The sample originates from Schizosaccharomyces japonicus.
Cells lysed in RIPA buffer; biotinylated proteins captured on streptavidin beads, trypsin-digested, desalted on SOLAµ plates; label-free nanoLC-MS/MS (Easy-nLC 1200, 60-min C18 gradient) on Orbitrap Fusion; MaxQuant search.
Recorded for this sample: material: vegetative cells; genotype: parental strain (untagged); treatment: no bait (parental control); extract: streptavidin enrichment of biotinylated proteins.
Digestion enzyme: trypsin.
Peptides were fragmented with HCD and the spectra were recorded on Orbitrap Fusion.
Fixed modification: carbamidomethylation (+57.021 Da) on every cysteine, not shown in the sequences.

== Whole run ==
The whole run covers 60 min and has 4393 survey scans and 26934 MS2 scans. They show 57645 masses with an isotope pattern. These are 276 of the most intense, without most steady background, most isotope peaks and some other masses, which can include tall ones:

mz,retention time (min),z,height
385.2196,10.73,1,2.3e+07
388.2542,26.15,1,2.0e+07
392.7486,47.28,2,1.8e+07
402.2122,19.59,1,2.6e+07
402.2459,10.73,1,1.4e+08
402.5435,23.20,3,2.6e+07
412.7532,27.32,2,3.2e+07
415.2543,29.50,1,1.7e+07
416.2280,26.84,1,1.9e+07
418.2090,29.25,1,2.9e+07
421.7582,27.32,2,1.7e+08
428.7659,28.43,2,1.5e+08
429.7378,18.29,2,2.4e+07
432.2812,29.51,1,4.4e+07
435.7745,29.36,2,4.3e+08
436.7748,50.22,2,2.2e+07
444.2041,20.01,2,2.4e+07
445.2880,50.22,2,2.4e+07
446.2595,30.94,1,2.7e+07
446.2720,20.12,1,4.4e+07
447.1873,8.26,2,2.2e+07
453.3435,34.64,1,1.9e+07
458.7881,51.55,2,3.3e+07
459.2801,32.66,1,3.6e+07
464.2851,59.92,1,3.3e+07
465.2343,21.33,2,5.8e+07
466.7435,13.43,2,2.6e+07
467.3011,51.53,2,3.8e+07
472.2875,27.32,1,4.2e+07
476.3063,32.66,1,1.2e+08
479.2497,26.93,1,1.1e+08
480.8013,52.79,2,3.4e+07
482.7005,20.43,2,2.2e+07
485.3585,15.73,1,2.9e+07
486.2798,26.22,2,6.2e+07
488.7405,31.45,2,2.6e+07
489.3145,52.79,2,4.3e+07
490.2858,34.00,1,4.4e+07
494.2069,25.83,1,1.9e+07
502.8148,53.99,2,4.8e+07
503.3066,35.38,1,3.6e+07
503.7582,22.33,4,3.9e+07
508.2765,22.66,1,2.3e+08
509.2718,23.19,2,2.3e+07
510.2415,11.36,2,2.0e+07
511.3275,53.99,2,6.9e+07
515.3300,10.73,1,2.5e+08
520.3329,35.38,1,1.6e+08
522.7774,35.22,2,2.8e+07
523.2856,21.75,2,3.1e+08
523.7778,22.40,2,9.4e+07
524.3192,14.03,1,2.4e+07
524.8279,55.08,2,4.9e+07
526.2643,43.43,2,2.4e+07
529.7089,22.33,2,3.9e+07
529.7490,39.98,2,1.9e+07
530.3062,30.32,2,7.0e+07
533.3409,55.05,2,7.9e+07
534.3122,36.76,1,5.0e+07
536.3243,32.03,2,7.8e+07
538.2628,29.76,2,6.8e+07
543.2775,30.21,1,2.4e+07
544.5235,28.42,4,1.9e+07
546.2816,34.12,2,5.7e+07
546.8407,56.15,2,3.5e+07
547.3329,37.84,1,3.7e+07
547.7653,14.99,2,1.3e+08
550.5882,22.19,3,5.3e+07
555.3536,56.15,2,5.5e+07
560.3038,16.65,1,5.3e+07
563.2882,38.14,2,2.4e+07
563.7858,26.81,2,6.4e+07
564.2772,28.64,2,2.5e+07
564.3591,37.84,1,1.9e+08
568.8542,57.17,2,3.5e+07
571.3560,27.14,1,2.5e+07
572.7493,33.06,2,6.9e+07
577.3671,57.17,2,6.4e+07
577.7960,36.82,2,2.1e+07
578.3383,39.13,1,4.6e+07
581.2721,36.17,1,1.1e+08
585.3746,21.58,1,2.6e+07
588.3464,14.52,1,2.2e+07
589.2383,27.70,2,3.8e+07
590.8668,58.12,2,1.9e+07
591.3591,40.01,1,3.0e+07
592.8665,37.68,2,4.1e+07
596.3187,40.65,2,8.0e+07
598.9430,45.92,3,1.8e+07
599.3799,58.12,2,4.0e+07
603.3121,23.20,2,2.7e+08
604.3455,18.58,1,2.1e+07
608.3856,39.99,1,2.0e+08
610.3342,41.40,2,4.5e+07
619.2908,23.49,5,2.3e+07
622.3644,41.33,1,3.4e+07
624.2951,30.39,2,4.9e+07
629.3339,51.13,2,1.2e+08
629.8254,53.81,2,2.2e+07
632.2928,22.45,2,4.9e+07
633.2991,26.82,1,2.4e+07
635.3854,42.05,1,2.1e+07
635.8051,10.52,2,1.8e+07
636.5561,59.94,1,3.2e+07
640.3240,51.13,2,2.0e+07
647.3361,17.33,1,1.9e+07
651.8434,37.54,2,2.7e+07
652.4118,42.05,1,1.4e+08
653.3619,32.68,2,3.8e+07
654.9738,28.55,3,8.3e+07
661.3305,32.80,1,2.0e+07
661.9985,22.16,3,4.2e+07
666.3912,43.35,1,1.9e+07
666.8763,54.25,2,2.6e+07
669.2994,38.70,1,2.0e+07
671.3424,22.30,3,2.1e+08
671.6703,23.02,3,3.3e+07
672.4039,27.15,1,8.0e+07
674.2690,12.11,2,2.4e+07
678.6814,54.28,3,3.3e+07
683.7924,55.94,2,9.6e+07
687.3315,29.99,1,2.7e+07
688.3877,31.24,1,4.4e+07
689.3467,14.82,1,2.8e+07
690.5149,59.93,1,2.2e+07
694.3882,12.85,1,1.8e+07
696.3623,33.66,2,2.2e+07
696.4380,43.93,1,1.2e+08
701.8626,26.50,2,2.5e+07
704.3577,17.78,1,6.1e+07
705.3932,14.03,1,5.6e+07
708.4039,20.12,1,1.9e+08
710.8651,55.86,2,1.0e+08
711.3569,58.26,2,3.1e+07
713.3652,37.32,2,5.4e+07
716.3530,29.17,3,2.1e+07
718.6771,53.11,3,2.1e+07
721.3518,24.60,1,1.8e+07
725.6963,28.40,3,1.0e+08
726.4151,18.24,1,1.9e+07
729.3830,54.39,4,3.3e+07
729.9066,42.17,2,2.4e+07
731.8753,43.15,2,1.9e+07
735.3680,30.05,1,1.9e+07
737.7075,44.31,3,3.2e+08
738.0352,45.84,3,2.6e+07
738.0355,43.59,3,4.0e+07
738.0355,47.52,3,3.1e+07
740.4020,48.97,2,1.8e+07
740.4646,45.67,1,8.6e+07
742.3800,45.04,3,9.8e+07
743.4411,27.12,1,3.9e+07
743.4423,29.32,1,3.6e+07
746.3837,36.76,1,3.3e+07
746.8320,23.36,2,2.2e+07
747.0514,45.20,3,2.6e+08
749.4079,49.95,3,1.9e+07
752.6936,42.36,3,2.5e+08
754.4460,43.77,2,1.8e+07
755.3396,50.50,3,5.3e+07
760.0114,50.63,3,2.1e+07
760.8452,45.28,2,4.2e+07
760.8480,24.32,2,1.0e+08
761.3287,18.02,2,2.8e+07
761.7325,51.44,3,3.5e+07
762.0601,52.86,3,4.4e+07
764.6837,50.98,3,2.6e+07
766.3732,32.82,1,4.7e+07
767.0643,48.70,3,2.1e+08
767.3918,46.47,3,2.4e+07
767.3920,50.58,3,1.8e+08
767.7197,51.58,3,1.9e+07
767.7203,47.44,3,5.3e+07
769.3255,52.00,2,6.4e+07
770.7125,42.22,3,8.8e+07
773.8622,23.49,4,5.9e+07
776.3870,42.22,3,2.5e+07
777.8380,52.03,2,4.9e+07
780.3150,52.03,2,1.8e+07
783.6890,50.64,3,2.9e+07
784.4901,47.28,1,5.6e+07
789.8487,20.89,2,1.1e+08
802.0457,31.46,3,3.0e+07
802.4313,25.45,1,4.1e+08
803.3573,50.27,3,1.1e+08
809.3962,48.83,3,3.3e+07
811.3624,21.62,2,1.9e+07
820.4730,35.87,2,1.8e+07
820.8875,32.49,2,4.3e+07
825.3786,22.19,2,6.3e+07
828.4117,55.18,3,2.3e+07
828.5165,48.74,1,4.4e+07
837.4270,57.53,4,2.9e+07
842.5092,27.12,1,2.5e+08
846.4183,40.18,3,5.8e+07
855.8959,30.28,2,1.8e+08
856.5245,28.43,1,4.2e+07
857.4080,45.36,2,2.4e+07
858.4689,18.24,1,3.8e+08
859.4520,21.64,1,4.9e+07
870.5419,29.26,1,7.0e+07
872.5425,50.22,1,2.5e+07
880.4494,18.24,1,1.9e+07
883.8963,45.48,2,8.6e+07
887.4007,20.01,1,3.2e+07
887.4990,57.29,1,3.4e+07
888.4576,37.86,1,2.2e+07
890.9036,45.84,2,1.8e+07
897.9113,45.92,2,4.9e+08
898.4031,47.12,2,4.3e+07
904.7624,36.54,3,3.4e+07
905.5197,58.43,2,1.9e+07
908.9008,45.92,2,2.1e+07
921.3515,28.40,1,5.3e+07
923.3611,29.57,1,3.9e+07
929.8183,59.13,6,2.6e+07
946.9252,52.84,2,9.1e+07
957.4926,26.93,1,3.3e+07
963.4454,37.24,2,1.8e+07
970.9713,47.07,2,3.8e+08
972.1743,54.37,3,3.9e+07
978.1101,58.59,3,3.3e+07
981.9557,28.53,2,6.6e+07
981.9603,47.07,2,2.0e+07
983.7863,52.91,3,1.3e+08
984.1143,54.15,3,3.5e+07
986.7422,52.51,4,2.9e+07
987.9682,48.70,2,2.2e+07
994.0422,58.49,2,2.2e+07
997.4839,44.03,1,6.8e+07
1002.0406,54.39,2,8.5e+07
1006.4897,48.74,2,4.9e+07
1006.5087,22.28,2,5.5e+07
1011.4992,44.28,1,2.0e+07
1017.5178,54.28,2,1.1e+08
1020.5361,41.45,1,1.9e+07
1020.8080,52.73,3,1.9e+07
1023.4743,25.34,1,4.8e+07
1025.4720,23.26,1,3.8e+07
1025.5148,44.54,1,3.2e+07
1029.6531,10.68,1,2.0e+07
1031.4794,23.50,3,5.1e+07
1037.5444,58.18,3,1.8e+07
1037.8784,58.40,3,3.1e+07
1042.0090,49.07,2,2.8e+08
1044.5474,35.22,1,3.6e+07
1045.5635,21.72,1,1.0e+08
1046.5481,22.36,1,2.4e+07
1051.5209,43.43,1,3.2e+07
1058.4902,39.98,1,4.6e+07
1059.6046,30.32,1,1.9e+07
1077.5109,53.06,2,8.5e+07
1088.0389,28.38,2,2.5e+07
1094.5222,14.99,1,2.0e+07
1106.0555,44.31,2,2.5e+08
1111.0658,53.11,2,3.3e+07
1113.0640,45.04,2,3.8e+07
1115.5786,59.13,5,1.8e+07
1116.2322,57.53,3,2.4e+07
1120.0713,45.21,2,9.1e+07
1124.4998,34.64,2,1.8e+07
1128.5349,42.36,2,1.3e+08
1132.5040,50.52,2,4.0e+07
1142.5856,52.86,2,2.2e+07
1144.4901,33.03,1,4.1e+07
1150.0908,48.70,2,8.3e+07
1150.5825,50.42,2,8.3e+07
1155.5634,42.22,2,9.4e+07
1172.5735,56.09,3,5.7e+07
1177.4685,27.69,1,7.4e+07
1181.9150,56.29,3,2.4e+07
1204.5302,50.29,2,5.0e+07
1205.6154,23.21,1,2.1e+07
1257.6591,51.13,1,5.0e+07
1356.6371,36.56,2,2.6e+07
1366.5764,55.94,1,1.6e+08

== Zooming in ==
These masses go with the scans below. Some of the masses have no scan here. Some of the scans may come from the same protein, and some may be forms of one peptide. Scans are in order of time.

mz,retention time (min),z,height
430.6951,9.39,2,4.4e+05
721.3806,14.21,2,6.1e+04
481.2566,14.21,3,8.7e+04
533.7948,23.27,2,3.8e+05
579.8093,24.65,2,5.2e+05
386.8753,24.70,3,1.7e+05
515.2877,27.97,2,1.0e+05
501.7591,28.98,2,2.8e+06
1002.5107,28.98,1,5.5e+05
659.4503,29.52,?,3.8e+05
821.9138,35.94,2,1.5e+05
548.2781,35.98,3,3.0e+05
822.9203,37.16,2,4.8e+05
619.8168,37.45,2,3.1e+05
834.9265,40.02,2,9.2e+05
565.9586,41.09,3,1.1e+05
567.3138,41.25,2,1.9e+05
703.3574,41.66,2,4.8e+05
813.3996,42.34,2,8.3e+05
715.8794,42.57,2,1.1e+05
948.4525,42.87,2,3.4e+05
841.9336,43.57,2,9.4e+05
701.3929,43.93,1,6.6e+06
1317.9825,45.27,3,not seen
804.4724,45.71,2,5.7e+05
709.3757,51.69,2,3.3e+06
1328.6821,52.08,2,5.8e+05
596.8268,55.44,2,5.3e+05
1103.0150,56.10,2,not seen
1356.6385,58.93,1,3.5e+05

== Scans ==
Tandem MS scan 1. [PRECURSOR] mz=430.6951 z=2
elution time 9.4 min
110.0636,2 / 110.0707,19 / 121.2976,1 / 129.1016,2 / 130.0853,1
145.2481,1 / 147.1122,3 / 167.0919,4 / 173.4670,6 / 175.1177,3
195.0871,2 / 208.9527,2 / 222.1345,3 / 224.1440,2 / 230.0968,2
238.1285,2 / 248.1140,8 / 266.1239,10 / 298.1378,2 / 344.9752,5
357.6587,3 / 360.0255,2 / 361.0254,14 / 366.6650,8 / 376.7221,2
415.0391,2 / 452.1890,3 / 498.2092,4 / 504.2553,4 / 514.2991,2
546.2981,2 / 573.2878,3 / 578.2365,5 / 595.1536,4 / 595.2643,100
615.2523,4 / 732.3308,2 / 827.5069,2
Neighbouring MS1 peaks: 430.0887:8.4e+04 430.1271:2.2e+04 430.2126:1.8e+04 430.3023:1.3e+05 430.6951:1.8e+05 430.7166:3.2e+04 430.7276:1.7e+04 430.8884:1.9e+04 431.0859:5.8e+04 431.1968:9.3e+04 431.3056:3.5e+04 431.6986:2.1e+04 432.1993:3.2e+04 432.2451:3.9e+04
Peptide call: AGHPCYR (strong, 90%)
Source protein: 40S ribosomal protein S6 (rps6a, B6K590)
Explained peaks: 110.0707 -> immonium H; 167.0919 -> internal-GH-CO; 175.1177 -> y1; 195.0871 -> internal-GH; 238.1285 -> a3; 248.1140 -> b3-H2O; 266.1239 -> b3; 298.1378 -> y4^2+; 366.6650 -> y5^2+; 498.2092 -> y3; 578.2365 -> y4-NH3; 595.2643 -> y4; 732.3308 -> y5

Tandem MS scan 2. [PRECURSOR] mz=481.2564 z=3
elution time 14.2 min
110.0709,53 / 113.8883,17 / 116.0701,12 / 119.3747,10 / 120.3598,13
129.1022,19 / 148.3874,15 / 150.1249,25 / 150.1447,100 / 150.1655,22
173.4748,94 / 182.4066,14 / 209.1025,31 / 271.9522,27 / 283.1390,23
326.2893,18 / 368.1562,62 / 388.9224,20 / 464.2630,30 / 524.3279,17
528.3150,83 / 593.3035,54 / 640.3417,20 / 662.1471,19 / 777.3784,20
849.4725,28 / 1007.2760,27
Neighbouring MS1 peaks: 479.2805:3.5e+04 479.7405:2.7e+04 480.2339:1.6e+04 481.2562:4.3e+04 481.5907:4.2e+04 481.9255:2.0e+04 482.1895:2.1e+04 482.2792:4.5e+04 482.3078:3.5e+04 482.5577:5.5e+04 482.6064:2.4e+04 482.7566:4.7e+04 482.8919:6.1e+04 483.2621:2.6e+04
Peptide call: HAVGVEPSHPANVK (strong, 90%)
Source protein: GYF domain-containing protein (mpd2, B6K087)
Explained peaks: 110.0709 -> immonium H; 129.1022 -> y1-H2O; 209.1025 -> b2; 283.1390 -> internal-PAN; 464.2630 -> b5; 528.3150 -> y5; 593.3035 -> b6; 777.3784 -> b8; 849.4725 -> y8

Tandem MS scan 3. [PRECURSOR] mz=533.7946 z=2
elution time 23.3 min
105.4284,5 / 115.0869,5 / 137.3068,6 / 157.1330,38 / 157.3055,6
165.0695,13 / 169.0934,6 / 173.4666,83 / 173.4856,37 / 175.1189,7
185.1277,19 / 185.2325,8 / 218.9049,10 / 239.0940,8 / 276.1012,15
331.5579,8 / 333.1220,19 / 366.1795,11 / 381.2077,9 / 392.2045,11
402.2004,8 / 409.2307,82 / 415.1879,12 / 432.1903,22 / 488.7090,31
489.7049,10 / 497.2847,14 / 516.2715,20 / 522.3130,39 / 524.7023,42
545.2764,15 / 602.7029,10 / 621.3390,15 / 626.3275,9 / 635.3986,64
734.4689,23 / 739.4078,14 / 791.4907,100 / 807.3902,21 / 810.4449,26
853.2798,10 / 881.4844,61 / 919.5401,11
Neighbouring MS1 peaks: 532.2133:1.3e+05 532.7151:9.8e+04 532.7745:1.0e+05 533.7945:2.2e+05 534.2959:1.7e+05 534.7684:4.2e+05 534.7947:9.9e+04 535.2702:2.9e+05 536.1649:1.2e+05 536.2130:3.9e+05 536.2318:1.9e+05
Peptide call: M(+15.99)QGVLLPHR (very strong, 99%)
Source protein: 40S ribosomal protein S6 (rps6a, B6K590)
Explained peaks: 175.1189 -> y1; 276.1012 -> b2; 333.1220 -> b3; 392.2045 -> y3-NH3; 409.2307 -> y3; 432.1903 -> b4; 522.3130 -> y4; 545.2764 -> b5; 635.3986 -> y5; 734.4689 -> y6; 791.4907 -> y7; 919.5401 -> y8

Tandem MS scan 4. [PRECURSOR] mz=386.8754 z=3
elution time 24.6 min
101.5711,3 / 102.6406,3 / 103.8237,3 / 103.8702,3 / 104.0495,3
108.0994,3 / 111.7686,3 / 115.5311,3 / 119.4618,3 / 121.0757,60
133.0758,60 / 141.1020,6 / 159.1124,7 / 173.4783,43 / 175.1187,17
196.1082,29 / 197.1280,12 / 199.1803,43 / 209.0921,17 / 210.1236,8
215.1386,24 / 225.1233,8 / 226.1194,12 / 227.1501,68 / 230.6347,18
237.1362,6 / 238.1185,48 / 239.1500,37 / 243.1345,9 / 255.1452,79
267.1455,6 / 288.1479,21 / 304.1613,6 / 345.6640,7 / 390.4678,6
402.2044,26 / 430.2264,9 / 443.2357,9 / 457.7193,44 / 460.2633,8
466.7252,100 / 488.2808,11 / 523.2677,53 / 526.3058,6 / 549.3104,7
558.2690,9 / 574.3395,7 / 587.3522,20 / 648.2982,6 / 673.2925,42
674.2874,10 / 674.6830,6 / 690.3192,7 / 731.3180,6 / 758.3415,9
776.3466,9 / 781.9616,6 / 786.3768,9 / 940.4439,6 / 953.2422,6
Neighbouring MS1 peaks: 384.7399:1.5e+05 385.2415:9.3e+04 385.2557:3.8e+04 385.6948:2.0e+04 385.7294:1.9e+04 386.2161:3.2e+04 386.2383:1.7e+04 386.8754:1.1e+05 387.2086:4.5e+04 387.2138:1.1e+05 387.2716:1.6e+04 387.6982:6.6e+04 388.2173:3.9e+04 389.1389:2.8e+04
Peptide call: LIEIDDERR (very strong, 99%)
Source protein: 40S ribosomal protein S6 (rps6a, B6K590)
Explained peaks: 175.1187 -> y1; 199.1803 -> a2; 230.6347 -> y3^2+; 288.1479 -> y4^2+; 345.6640 -> y5^2+; 402.2044 -> y6^2+; 443.2357 -> y3-NH3; 457.7193 -> y7-H2O^2+; 460.2633 -> y3; 466.7252 -> y7^2+; 523.2677 -> y8^2+; 558.2690 -> y4-NH3; 673.2925 -> y5-NH3; 690.3192 -> y5; 786.3768 -> y6-NH3

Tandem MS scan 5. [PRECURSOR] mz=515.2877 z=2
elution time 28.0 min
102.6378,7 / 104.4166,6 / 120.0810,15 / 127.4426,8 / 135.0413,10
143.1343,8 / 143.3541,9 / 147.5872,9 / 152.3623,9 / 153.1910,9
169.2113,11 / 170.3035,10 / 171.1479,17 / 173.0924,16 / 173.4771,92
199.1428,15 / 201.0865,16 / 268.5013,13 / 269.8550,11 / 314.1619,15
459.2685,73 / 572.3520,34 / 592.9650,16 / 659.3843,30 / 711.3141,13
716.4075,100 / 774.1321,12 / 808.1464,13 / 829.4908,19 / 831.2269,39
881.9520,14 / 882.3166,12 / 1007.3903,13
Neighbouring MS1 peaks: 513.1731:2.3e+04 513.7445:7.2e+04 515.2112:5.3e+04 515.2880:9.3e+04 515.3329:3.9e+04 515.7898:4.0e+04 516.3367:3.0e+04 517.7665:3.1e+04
Peptide call: EALGSIGVQR (very strong, 99%)
Source protein: Very-long-chain 3-oxoacyl-CoA reductase (ifa38, B6JW60)
Explained peaks: 173.0924 -> a2; 201.0865 -> b2; 459.2685 -> y4; 572.3520 -> y5; 659.3843 -> y6; 716.4075 -> y7; 829.4908 -> y8

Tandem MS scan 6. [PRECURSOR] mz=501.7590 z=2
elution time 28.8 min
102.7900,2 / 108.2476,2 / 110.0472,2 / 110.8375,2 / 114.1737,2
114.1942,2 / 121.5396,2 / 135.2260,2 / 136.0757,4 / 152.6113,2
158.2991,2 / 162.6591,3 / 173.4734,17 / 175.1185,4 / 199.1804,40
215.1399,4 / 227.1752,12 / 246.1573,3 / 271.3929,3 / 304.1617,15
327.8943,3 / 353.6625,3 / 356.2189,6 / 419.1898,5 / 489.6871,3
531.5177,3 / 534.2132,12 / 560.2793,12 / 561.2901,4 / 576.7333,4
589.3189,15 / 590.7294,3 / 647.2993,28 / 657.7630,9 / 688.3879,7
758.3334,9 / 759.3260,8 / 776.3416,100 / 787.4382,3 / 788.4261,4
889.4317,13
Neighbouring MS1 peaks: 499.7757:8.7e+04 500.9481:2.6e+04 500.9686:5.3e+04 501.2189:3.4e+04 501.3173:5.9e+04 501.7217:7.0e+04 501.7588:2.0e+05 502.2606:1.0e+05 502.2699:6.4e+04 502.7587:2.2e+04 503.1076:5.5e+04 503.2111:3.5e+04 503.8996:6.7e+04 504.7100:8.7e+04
Relative to scan 4, the neutral mass is about 156.10 Da lighter. Shared peaks include that scan's y1. Shifted by that mass: that scan's y3 to 304.1617 (y2 here), y5 to 534.2132 (y4 here).
Peptide call: LIEIDDER (very strong, 99%)
Source protein: 40S ribosomal protein S6 (rps6a, B6K590)
Explained peaks: 175.1185 -> y1; 199.1804 -> a2; 227.1752 -> b2; 304.1617 -> y2; 356.2189 -> b3; 419.1898 -> y3; 534.2132 -> y4; 647.2993 -> y5; 758.3334 -> y6-H2O; 759.3260 -> y6-NH3; 776.3416 -> y6; 889.4317 -> y7

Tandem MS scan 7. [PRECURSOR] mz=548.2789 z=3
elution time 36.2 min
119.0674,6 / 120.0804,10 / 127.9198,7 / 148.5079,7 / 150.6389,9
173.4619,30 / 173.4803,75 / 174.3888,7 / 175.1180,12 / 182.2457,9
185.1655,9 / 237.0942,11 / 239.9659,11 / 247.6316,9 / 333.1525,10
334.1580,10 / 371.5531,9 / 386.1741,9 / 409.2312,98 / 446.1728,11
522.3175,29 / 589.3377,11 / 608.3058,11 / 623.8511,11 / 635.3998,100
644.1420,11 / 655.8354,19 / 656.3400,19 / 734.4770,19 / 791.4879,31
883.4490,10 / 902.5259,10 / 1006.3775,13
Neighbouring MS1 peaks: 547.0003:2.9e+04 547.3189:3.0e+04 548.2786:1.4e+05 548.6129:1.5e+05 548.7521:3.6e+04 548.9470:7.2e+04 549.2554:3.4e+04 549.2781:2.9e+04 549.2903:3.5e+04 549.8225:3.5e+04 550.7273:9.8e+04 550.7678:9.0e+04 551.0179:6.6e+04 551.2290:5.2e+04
Relative to scan 3, the neutral mass is about 576.24 Da heavier. Recurring here: that scan's y1, y3, y4, y5, y6 and y7.
Peptide call: QGFPM(+15.99)M(+15.99)QGVLLPHR (very strong, 99%)
Source protein: 40S ribosomal protein S6 (rps6a, B6K590)
Explained peaks: 120.0804 -> immonium F; 175.1180 -> y1; 333.1525 -> b3; 409.2312 -> y3; 522.3175 -> y4; 635.3998 -> y5; 655.8354 -> y11^2+; 656.3400 -> y11^2+ isotope; 734.4770 -> y6; 791.4879 -> y7; 902.5259 -> y8-NH3

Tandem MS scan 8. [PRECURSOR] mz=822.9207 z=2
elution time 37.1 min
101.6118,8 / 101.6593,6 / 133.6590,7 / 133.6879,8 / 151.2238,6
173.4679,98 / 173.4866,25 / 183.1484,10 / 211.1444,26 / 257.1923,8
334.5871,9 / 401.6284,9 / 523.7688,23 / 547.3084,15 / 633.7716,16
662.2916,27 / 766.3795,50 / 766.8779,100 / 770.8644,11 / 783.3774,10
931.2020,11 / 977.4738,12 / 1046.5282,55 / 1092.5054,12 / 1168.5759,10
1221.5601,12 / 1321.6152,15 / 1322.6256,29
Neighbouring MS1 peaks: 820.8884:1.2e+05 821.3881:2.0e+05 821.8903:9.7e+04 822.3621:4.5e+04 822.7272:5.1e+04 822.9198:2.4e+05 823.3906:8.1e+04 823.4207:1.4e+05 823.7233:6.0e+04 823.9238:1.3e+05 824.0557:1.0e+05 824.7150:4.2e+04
Peptide call: IPITQDDTVDSLEAK (very strong, 99%)
Source protein: phosphoribosylglycinamide formyltransferase 1 (ade5, B6JYZ1)
Explained peaks: 183.1484 -> a2; 211.1444 -> b2; 547.3084 -> y5; 766.3795 -> y14^2+; 783.3774 -> b7; 977.4738 -> y9; 1092.5054 -> y10; 1321.6152 -> y12

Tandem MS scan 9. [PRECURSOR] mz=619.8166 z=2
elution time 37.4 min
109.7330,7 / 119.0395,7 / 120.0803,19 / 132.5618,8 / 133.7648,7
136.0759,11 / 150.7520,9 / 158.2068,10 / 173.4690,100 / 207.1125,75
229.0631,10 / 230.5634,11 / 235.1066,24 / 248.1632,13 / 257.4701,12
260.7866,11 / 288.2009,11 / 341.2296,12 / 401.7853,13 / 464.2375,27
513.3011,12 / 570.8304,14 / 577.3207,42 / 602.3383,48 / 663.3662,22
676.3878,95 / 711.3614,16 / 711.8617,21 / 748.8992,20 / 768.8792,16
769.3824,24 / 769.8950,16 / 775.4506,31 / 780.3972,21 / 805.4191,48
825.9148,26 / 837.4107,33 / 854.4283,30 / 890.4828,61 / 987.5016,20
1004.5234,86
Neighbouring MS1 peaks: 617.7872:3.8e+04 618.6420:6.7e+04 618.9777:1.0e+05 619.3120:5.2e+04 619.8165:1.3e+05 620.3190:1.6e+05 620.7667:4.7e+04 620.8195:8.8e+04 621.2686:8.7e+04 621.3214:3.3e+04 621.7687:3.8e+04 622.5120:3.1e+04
Peptide call: SFNDVVLDTTK (very strong, 99%)
Source protein: Protein disulfide-isomerase (pdi1, B6JV82)
Explained peaks: 120.0803 -> immonium F; 207.1125 -> a2; 235.1066 -> b2; 248.1632 -> y2; 464.2375 -> y4; 577.3207 -> y5; 676.3878 -> y6; 775.4506 -> y7; 890.4828 -> y8; 987.5016 -> y9-NH3; 1004.5234 -> y9

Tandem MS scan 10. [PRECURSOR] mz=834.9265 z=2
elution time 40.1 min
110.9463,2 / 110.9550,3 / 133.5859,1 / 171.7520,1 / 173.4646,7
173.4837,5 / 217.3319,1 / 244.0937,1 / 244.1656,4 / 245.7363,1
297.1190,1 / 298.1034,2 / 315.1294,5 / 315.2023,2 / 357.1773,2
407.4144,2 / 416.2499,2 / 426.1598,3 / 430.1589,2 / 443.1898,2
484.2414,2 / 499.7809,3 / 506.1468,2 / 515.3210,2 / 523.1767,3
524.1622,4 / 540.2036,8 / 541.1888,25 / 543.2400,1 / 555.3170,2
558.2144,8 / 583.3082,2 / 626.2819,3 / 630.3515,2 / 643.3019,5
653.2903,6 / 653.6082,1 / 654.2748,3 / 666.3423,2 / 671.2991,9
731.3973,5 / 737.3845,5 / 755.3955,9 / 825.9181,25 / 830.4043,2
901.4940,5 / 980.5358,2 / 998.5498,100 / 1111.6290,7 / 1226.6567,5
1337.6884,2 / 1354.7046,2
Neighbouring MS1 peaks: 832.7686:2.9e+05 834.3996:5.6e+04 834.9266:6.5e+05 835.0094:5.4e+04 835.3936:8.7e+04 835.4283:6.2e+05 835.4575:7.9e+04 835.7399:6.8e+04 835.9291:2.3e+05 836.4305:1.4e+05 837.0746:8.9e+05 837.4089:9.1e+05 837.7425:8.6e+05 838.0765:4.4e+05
Peptide call: QGEQDIPGLTDVTAPK (very strong, 99%)
Source protein: a variant or close relative of 40S ribosomal protein S6 (rps6a, B6K590)
Explained peaks: 244.0937 -> internal-QD; 244.1656 -> y2; 297.1190 -> b3-H2O; 298.1034 -> b3-NH3; 315.1294 -> b3; 315.2023 -> y3; 357.1773 -> internal-QDI; 416.2499 -> y4; 426.1598 -> b4-NH3; 430.1589 -> internal-GEQD; 443.1898 -> b4; 484.2414 -> internal-PGLTD; 499.7809 -> y10^2+; 515.3210 -> y5; 540.2036 -> b5-H2O; 541.1888 -> b5-NH3; 558.2144 -> b5; 583.3082 -> internal-PGLTDV; 630.3515 -> y6; 643.3019 -> a6; 653.2903 -> b6-H2O; 654.2748 -> b6-NH3; 671.2991 -> b6; 731.3973 -> y7; 825.9181 -> prec-H2O^2+; 901.4940 -> y9; 980.5358 -> y10-H2O; 998.5498 -> y10; 1111.6290 -> y11; 1226.6567 -> y12; 1337.6884 -> y13-NH3; 1354.7046 -> y13

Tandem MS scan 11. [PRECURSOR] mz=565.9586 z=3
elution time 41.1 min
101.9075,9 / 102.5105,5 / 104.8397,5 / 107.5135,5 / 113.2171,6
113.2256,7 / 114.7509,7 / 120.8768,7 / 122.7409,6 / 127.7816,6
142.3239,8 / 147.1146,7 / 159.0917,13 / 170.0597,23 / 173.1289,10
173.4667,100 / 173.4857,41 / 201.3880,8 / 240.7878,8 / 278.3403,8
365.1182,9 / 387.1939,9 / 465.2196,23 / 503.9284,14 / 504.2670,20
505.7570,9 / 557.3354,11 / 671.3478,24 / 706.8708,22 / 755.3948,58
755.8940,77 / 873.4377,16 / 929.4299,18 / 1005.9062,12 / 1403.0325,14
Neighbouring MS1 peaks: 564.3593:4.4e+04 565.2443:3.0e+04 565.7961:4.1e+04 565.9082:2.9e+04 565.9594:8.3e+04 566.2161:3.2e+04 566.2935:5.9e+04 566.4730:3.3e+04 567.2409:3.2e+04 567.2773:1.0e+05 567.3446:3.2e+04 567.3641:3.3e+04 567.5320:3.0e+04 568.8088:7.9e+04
Peptide call: WPAFAIHDVQQQQK (strong, 90%)
Source protein: Protein disulfide-isomerase (pdi1, B6JV82)
Explained peaks: 147.1146 -> y1; 159.0917 -> immonium W; 505.7570 -> y8^2+; 671.3478 -> y11^2+; 706.8708 -> y12^2+; 755.3948 -> y13^2+; 755.8940 -> y13^2+ isotope; 873.4377 -> y7

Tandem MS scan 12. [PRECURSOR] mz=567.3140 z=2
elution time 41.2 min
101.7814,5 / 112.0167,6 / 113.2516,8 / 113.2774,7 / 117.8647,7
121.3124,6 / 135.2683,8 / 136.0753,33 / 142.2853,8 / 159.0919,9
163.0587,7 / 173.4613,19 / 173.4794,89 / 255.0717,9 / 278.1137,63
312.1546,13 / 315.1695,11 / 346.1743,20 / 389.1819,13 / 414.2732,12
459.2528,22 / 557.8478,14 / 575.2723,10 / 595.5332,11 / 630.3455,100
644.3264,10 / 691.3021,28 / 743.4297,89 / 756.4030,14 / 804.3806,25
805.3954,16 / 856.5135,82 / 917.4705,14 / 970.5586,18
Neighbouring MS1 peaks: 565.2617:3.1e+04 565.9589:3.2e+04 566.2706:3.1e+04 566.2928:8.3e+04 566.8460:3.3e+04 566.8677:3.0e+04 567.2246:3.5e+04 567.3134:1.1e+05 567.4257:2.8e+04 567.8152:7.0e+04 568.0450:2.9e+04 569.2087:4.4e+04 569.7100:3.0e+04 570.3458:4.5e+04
Peptide call: YNLLSEGPIK (very strong, 99%)
Source protein: Anion transporter (oac1, B6JW98)
Explained peaks: 136.0753 -> immonium Y; 278.1137 -> b2; 414.2732 -> y4; 630.3455 -> y6; 743.4297 -> y7; 856.5135 -> y8; 970.5586 -> y9

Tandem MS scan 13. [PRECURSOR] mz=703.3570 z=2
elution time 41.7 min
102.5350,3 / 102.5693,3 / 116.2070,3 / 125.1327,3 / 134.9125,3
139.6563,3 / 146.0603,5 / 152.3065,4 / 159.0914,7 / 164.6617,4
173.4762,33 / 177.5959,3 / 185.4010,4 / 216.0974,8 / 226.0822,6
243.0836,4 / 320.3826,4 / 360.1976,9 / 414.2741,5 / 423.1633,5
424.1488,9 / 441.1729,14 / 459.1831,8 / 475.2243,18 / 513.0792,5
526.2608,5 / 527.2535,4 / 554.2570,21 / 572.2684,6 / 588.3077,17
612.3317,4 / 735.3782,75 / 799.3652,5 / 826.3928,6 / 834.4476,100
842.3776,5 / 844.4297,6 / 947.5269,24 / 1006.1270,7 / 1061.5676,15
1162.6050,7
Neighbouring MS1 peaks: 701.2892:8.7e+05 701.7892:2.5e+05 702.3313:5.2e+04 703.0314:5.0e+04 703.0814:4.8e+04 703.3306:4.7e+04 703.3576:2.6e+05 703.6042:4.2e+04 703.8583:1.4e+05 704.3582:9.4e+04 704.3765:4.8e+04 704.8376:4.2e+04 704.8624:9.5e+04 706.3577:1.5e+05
Peptide call: ENTNIVFLDANR (very strong, 99%)
Source protein: Protein disulfide-isomerase (pdi1, B6JV82)
Explained peaks: 216.0974 -> a2; 226.0822 -> b2-H2O; 360.1976 -> y3; 441.1729 -> b4-H2O; 459.1831 -> b4; 475.2243 -> y4; 554.2570 -> b5-H2O; 572.2684 -> b5; 588.3077 -> y5; 735.3782 -> y6; 834.4476 -> y7; 947.5269 -> y8; 1061.5676 -> y9; 1162.6050 -> y10

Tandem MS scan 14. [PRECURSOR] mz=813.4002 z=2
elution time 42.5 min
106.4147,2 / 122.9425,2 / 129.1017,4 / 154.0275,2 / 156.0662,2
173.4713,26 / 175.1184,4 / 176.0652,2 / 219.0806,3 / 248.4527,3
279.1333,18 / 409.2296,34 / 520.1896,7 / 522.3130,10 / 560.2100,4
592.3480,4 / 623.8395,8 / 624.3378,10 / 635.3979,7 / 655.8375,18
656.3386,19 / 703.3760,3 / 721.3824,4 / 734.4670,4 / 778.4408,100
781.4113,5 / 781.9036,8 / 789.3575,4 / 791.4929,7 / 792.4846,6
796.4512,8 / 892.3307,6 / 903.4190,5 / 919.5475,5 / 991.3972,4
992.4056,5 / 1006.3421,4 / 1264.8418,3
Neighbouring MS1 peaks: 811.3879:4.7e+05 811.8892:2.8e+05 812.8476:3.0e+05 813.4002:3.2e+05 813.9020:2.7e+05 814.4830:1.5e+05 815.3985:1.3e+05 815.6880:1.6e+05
Against scan 7, the neutral mass is about 17.03 Da lighter. Shared peaks include that scan's y1, y3, y4, y5, y6, y7 and y11^2+.
Peptide call: (-17.03)-QGFPM(+15.99)M(+15.99)QGVLLPHR (very strong, 99%)
Source protein: 40S ribosomal protein S6 (rps6a, B6K590)
Explained peaks: 175.1184 -> y1; 409.2296 -> y3; 520.1896 -> internal-PM(+15.99)M(+15.99)Q; 522.3130 -> y4; 623.8395 -> y11-CH4SO^2+; 624.3378 -> y11-CH4SO^2+ isotope; 635.3979 -> y5; 655.8375 -> y11^2+; 656.3386 -> y11^2+ isotope; 734.4670 -> y6; 791.4929 -> y7; 892.3307 -> b8; 919.5475 -> y8; 991.3972 -> b9; 992.4056 -> b9 isotope

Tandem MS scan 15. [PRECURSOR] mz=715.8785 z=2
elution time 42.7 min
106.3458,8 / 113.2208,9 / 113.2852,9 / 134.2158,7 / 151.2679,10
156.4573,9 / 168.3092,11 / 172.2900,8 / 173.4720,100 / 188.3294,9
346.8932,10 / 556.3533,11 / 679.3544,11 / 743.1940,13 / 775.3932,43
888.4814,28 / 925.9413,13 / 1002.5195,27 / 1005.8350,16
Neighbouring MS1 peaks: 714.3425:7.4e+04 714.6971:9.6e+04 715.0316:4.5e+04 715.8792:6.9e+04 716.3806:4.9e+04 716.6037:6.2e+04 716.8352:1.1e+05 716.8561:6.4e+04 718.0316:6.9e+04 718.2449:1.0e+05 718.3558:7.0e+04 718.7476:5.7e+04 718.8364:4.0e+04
Peptide call: VESLNLTEAALDR (strong, 90%)
Source protein: RuvB-like helicase (rvb1, B6K6M0)
Explained peaks: 775.3932 -> y7; 888.4814 -> y8; 1002.5195 -> y9

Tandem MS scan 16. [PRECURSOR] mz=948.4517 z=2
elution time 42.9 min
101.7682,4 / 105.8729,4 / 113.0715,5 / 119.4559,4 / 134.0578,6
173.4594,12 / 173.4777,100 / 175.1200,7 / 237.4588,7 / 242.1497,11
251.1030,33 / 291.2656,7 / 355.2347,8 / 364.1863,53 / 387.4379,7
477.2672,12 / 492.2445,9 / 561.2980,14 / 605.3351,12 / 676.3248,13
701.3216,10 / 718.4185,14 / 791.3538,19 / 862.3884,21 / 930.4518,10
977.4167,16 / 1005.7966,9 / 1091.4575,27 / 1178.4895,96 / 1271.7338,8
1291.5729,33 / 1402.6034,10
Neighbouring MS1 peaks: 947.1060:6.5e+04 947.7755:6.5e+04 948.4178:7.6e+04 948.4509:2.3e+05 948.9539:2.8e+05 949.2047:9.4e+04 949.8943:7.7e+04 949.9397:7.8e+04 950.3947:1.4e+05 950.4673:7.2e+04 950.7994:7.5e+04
Peptide call: SYIIQLSNDADDASVER (very strong, 99%)
Source protein: Subtilisin cleaved region like protein (pbi2, B6JXE4)
Explained peaks: 175.1200 -> y1; 242.1497 -> internal-IQ; 251.1030 -> b2; 355.2347 -> internal-IIQ; 364.1863 -> b3; 477.2672 -> b4; 561.2980 -> y5; 676.3248 -> y6; 701.3216 -> y13-H2O^2+; 718.4185 -> b6; 791.3538 -> y7; 862.3884 -> y8; 977.4167 -> y9; 1091.4575 -> y10; 1178.4895 -> y11; 1291.5729 -> y12; 1402.6034 -> y13-NH3

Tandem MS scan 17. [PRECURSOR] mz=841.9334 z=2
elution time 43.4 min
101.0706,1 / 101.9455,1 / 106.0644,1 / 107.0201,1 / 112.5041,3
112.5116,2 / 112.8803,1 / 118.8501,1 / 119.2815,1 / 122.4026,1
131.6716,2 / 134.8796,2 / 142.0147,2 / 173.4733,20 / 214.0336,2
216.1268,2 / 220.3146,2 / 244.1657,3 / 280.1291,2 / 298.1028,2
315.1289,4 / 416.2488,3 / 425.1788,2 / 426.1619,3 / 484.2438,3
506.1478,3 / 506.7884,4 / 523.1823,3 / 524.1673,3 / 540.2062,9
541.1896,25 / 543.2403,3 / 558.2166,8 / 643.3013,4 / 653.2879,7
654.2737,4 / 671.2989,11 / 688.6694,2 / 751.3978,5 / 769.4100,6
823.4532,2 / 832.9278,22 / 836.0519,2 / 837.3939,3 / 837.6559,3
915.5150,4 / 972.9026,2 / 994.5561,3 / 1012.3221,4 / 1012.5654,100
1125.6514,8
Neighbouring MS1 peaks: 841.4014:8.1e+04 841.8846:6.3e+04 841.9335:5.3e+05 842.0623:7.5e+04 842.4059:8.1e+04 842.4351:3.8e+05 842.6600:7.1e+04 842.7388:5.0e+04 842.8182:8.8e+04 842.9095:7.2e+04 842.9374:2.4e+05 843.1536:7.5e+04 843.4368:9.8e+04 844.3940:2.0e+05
Peptide call: QGEQDIPGLTDITAPK (strong, 90%)
Source protein: 40S ribosomal protein S6 (rps6a, B6K590)
Explained peaks: 101.0706 -> a1; 244.1657 -> y2; 298.1028 -> b3-NH3; 315.1289 -> b3; 416.2488 -> y4; 425.1788 -> b4-H2O; 426.1619 -> b4-NH3; 484.2438 -> internal-PGLTD; 506.7884 -> y10^2+; 540.2062 -> b5-H2O; 541.1896 -> b5-NH3; 558.2166 -> b5; 643.3013 -> a6; 653.2879 -> b6-H2O; 654.2737 -> b6-NH3; 671.2989 -> b6; 832.9278 -> prec-H2O^2+; 915.5150 -> y9; 994.5561 -> y10-H2O; 1012.5654 -> y10; 1125.6514 -> y11

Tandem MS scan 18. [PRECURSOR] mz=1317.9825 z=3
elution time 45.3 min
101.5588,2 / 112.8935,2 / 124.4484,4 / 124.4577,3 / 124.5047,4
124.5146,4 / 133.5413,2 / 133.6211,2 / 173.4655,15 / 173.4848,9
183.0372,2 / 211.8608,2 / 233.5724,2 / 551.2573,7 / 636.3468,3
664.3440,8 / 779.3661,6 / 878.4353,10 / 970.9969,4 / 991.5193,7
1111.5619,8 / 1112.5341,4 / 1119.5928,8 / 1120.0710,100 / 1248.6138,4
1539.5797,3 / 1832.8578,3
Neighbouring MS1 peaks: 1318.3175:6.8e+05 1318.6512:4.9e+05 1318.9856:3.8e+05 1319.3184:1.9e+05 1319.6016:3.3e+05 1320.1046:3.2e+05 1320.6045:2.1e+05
Peptide call: unidentified

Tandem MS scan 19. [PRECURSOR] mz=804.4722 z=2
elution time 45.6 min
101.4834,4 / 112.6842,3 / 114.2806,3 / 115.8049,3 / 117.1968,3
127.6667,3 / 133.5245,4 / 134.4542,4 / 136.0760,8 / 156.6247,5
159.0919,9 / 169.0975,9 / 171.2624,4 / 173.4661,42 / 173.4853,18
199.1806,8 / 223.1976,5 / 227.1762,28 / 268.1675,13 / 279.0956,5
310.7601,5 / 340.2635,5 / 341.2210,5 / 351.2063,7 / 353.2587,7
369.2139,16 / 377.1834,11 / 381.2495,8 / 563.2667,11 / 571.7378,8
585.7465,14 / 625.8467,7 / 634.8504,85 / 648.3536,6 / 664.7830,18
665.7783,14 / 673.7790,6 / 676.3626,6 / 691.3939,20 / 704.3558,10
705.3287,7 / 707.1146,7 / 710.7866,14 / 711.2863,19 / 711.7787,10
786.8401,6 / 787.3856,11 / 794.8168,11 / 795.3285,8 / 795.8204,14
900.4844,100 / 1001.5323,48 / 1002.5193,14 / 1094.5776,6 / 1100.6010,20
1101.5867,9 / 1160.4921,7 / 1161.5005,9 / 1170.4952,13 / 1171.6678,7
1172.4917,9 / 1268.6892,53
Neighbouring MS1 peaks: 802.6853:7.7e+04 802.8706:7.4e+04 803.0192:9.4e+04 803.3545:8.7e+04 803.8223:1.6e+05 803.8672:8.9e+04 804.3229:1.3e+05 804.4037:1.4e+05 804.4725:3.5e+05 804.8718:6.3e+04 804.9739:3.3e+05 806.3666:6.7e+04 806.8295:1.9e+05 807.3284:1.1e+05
Peptide call: LLLPAVTPVTNENVK (strong, 90%)
Source protein: Protein disulfide-isomerase (pdi1, B6JV82)
Explained peaks: 169.0975 -> internal-PA; 199.1806 -> a2; 227.1762 -> b2; 268.1675 -> internal-PAV; 340.2635 -> b3; 369.2139 -> internal-PAVT; 381.2495 -> internal-LPAV; 625.8467 -> y12-H2O^2+; 634.8504 -> y12^2+; 691.3939 -> y13^2+; 704.3558 -> y6; 900.4844 -> y8; 1001.5323 -> y9; 1100.6010 -> y10; 1268.6892 -> y12

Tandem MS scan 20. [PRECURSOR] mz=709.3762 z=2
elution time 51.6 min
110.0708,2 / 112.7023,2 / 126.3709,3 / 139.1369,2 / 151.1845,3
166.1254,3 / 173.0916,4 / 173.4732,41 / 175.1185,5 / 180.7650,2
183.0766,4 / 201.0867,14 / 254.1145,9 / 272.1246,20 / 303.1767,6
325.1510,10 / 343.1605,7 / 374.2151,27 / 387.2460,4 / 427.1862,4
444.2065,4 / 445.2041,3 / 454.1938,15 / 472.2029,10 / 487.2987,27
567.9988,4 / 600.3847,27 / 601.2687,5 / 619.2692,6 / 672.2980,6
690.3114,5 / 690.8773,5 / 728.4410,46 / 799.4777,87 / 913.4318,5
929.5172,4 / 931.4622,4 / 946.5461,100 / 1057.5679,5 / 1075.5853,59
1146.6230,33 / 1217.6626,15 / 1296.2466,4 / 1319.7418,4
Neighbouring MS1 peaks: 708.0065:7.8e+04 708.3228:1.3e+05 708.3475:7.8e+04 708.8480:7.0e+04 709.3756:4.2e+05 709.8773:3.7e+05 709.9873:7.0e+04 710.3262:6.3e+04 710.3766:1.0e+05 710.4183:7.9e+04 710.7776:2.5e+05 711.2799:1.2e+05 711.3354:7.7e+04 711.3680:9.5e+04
Peptide call: EAAAEFAQLLAQR (very strong, 99%)
Source protein: 40S ribosomal protein S6 (rps6a, B6K590)
Explained peaks: 173.0916 -> a2; 175.1185 -> y1; 183.0766 -> b2-H2O; 201.0867 -> b2; 254.1145 -> b3-H2O; 272.1246 -> b3; 303.1767 -> y2; 325.1510 -> b4-H2O; 343.1605 -> b4; 374.2151 -> y3; 444.2065 -> a5; 454.1938 -> b5-H2O; 472.2029 -> b5; 487.2987 -> y4; 600.3847 -> y5; 619.2692 -> b6; 672.2980 -> b7-H2O; 690.3114 -> b7; 728.4410 -> y6; 799.4777 -> y7; 913.4318 -> b9-H2O; 929.5172 -> y8-NH3; 946.5461 -> y8; 1057.5679 -> y9-H2O; 1075.5853 -> y9; 1146.6230 -> y10; 1217.6626 -> y11

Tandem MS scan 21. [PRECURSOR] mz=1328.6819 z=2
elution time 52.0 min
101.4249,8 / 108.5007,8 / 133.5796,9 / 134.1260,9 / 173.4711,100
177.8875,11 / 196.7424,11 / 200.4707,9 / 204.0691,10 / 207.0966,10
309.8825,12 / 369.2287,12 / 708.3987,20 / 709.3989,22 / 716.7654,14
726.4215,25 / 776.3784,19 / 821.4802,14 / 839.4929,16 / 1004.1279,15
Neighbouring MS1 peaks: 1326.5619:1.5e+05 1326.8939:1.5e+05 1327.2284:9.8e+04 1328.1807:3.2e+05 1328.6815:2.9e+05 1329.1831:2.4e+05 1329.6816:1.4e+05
Peptide call: unassigned

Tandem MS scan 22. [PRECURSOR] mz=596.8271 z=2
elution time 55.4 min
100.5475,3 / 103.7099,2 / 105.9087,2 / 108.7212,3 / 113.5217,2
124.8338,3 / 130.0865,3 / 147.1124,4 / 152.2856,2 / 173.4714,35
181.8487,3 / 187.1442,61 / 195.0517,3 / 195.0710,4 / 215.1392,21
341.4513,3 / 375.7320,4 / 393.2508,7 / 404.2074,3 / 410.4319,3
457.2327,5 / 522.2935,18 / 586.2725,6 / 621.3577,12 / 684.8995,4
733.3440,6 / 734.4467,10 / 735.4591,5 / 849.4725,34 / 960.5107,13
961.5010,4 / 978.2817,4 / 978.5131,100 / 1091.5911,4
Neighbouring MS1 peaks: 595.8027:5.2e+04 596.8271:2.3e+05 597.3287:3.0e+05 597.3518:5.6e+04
Peptide call: TLEDLVEFVK (very strong, 99%)
Source protein: Protein disulfide-isomerase (pdi1, B6JV82)
Explained peaks: 130.0865 -> y1-NH3; 147.1124 -> y1; 187.1442 -> a2; 215.1392 -> b2; 393.2508 -> y3; 457.2327 -> internal-EDLV; 522.2935 -> y4; 621.3577 -> y5; 734.4467 -> y6; 849.4725 -> y7; 960.5107 -> y8-H2O; 961.5010 -> y8-NH3; 978.5131 -> y8; 1091.5911 -> y9

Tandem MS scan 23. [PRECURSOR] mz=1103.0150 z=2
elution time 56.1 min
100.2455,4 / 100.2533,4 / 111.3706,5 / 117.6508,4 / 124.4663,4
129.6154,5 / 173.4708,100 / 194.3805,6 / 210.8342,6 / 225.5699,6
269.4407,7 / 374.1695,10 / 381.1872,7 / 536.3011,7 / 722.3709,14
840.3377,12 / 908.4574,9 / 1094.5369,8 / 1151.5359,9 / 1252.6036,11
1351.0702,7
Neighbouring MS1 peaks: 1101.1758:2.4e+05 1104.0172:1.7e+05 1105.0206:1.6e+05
Peptide call: YPFESTDLTNESVGEFLEK (strong, 90%)
Source protein: Protein disulfide-isomerase (pdi1, B6JV82)
Explained peaks: 374.1695 -> internal-PFE; 536.3011 -> y4; 722.3709 -> y6; 840.3377 -> b7; 908.4574 -> y8; 1151.5359 -> y10; 1252.6036 -> y11

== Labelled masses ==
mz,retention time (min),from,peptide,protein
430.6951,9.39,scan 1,AGHPCYR,rps6a
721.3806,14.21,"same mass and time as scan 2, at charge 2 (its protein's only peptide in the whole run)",HAVGVEPSHPANVK,mpd2 (rests on one peptide)
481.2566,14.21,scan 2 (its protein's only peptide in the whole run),HAVGVEPSHPANVK,mpd2 (rests on one peptide)
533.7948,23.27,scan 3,M(+15.99)QGVLLPHR,rps6a
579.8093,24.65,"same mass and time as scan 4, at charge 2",LIEIDDERR,rps6a
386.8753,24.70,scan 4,LIEIDDERR,rps6a
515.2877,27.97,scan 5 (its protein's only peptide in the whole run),EALGSIGVQR,ifa38 (rests on one peptide)
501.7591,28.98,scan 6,LIEIDDER,rps6a
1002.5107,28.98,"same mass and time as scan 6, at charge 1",LIEIDDER,rps6a
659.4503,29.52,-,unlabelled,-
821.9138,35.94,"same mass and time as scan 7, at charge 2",QGFPM(+15.99)M(+15.99)QGVLLPHR,rps6a
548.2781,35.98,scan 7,QGFPM(+15.99)M(+15.99)QGVLLPHR,rps6a
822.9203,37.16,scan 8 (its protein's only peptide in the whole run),IPITQDDTVDSLEAK,ade5 (rests on one peptide)
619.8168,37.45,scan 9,SFNDVVLDTTK,pdi1
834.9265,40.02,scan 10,QGEQDIPGLTDVTAPK,a variant or close relative of rps6a
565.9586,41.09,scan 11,WPAFAIHDVQQQQK,pdi1
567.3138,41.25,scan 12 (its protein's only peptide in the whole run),YNLLSEGPIK,oac1 (rests on one peptide)
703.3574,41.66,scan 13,ENTNIVFLDANR,pdi1
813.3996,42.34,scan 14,(-17.03)-QGFPM(+15.99)M(+15.99)QGVLLPHR,rps6a
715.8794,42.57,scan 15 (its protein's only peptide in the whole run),VESLNLTEAALDR,rvb1 (rests on one peptide)
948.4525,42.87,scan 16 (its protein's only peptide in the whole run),SYIIQLSNDADDASVER,pbi2 (rests on one peptide)
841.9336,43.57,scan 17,QGEQDIPGLTDITAPK,rps6a
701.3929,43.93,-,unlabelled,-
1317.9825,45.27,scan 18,unlabelled,-
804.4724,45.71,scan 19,LLLPAVTPVTNENVK,pdi1
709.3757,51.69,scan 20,EAAAEFAQLLAQR,rps6a
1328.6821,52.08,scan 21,unlabelled,-
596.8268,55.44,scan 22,TLEDLVEFVK,pdi1
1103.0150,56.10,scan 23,YPFESTDLTNESVGEFLEK,pdi1
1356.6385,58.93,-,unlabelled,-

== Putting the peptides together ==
- Scans 1, 3, 4, 6, 7, 10, 14, 17 and 20: 8 peptides of 40S ribosomal protein S6 (rps6a, B6K590) or of its close relatives.
- Scans 9, 11, 13, 19, 22 and 23: 6 peptides of Protein disulfide-isomerase (pdi1, B6JV82). These scans cover residues 127-141, 277-288, 302-334, 363-373 and 448-457 of its 508 residues.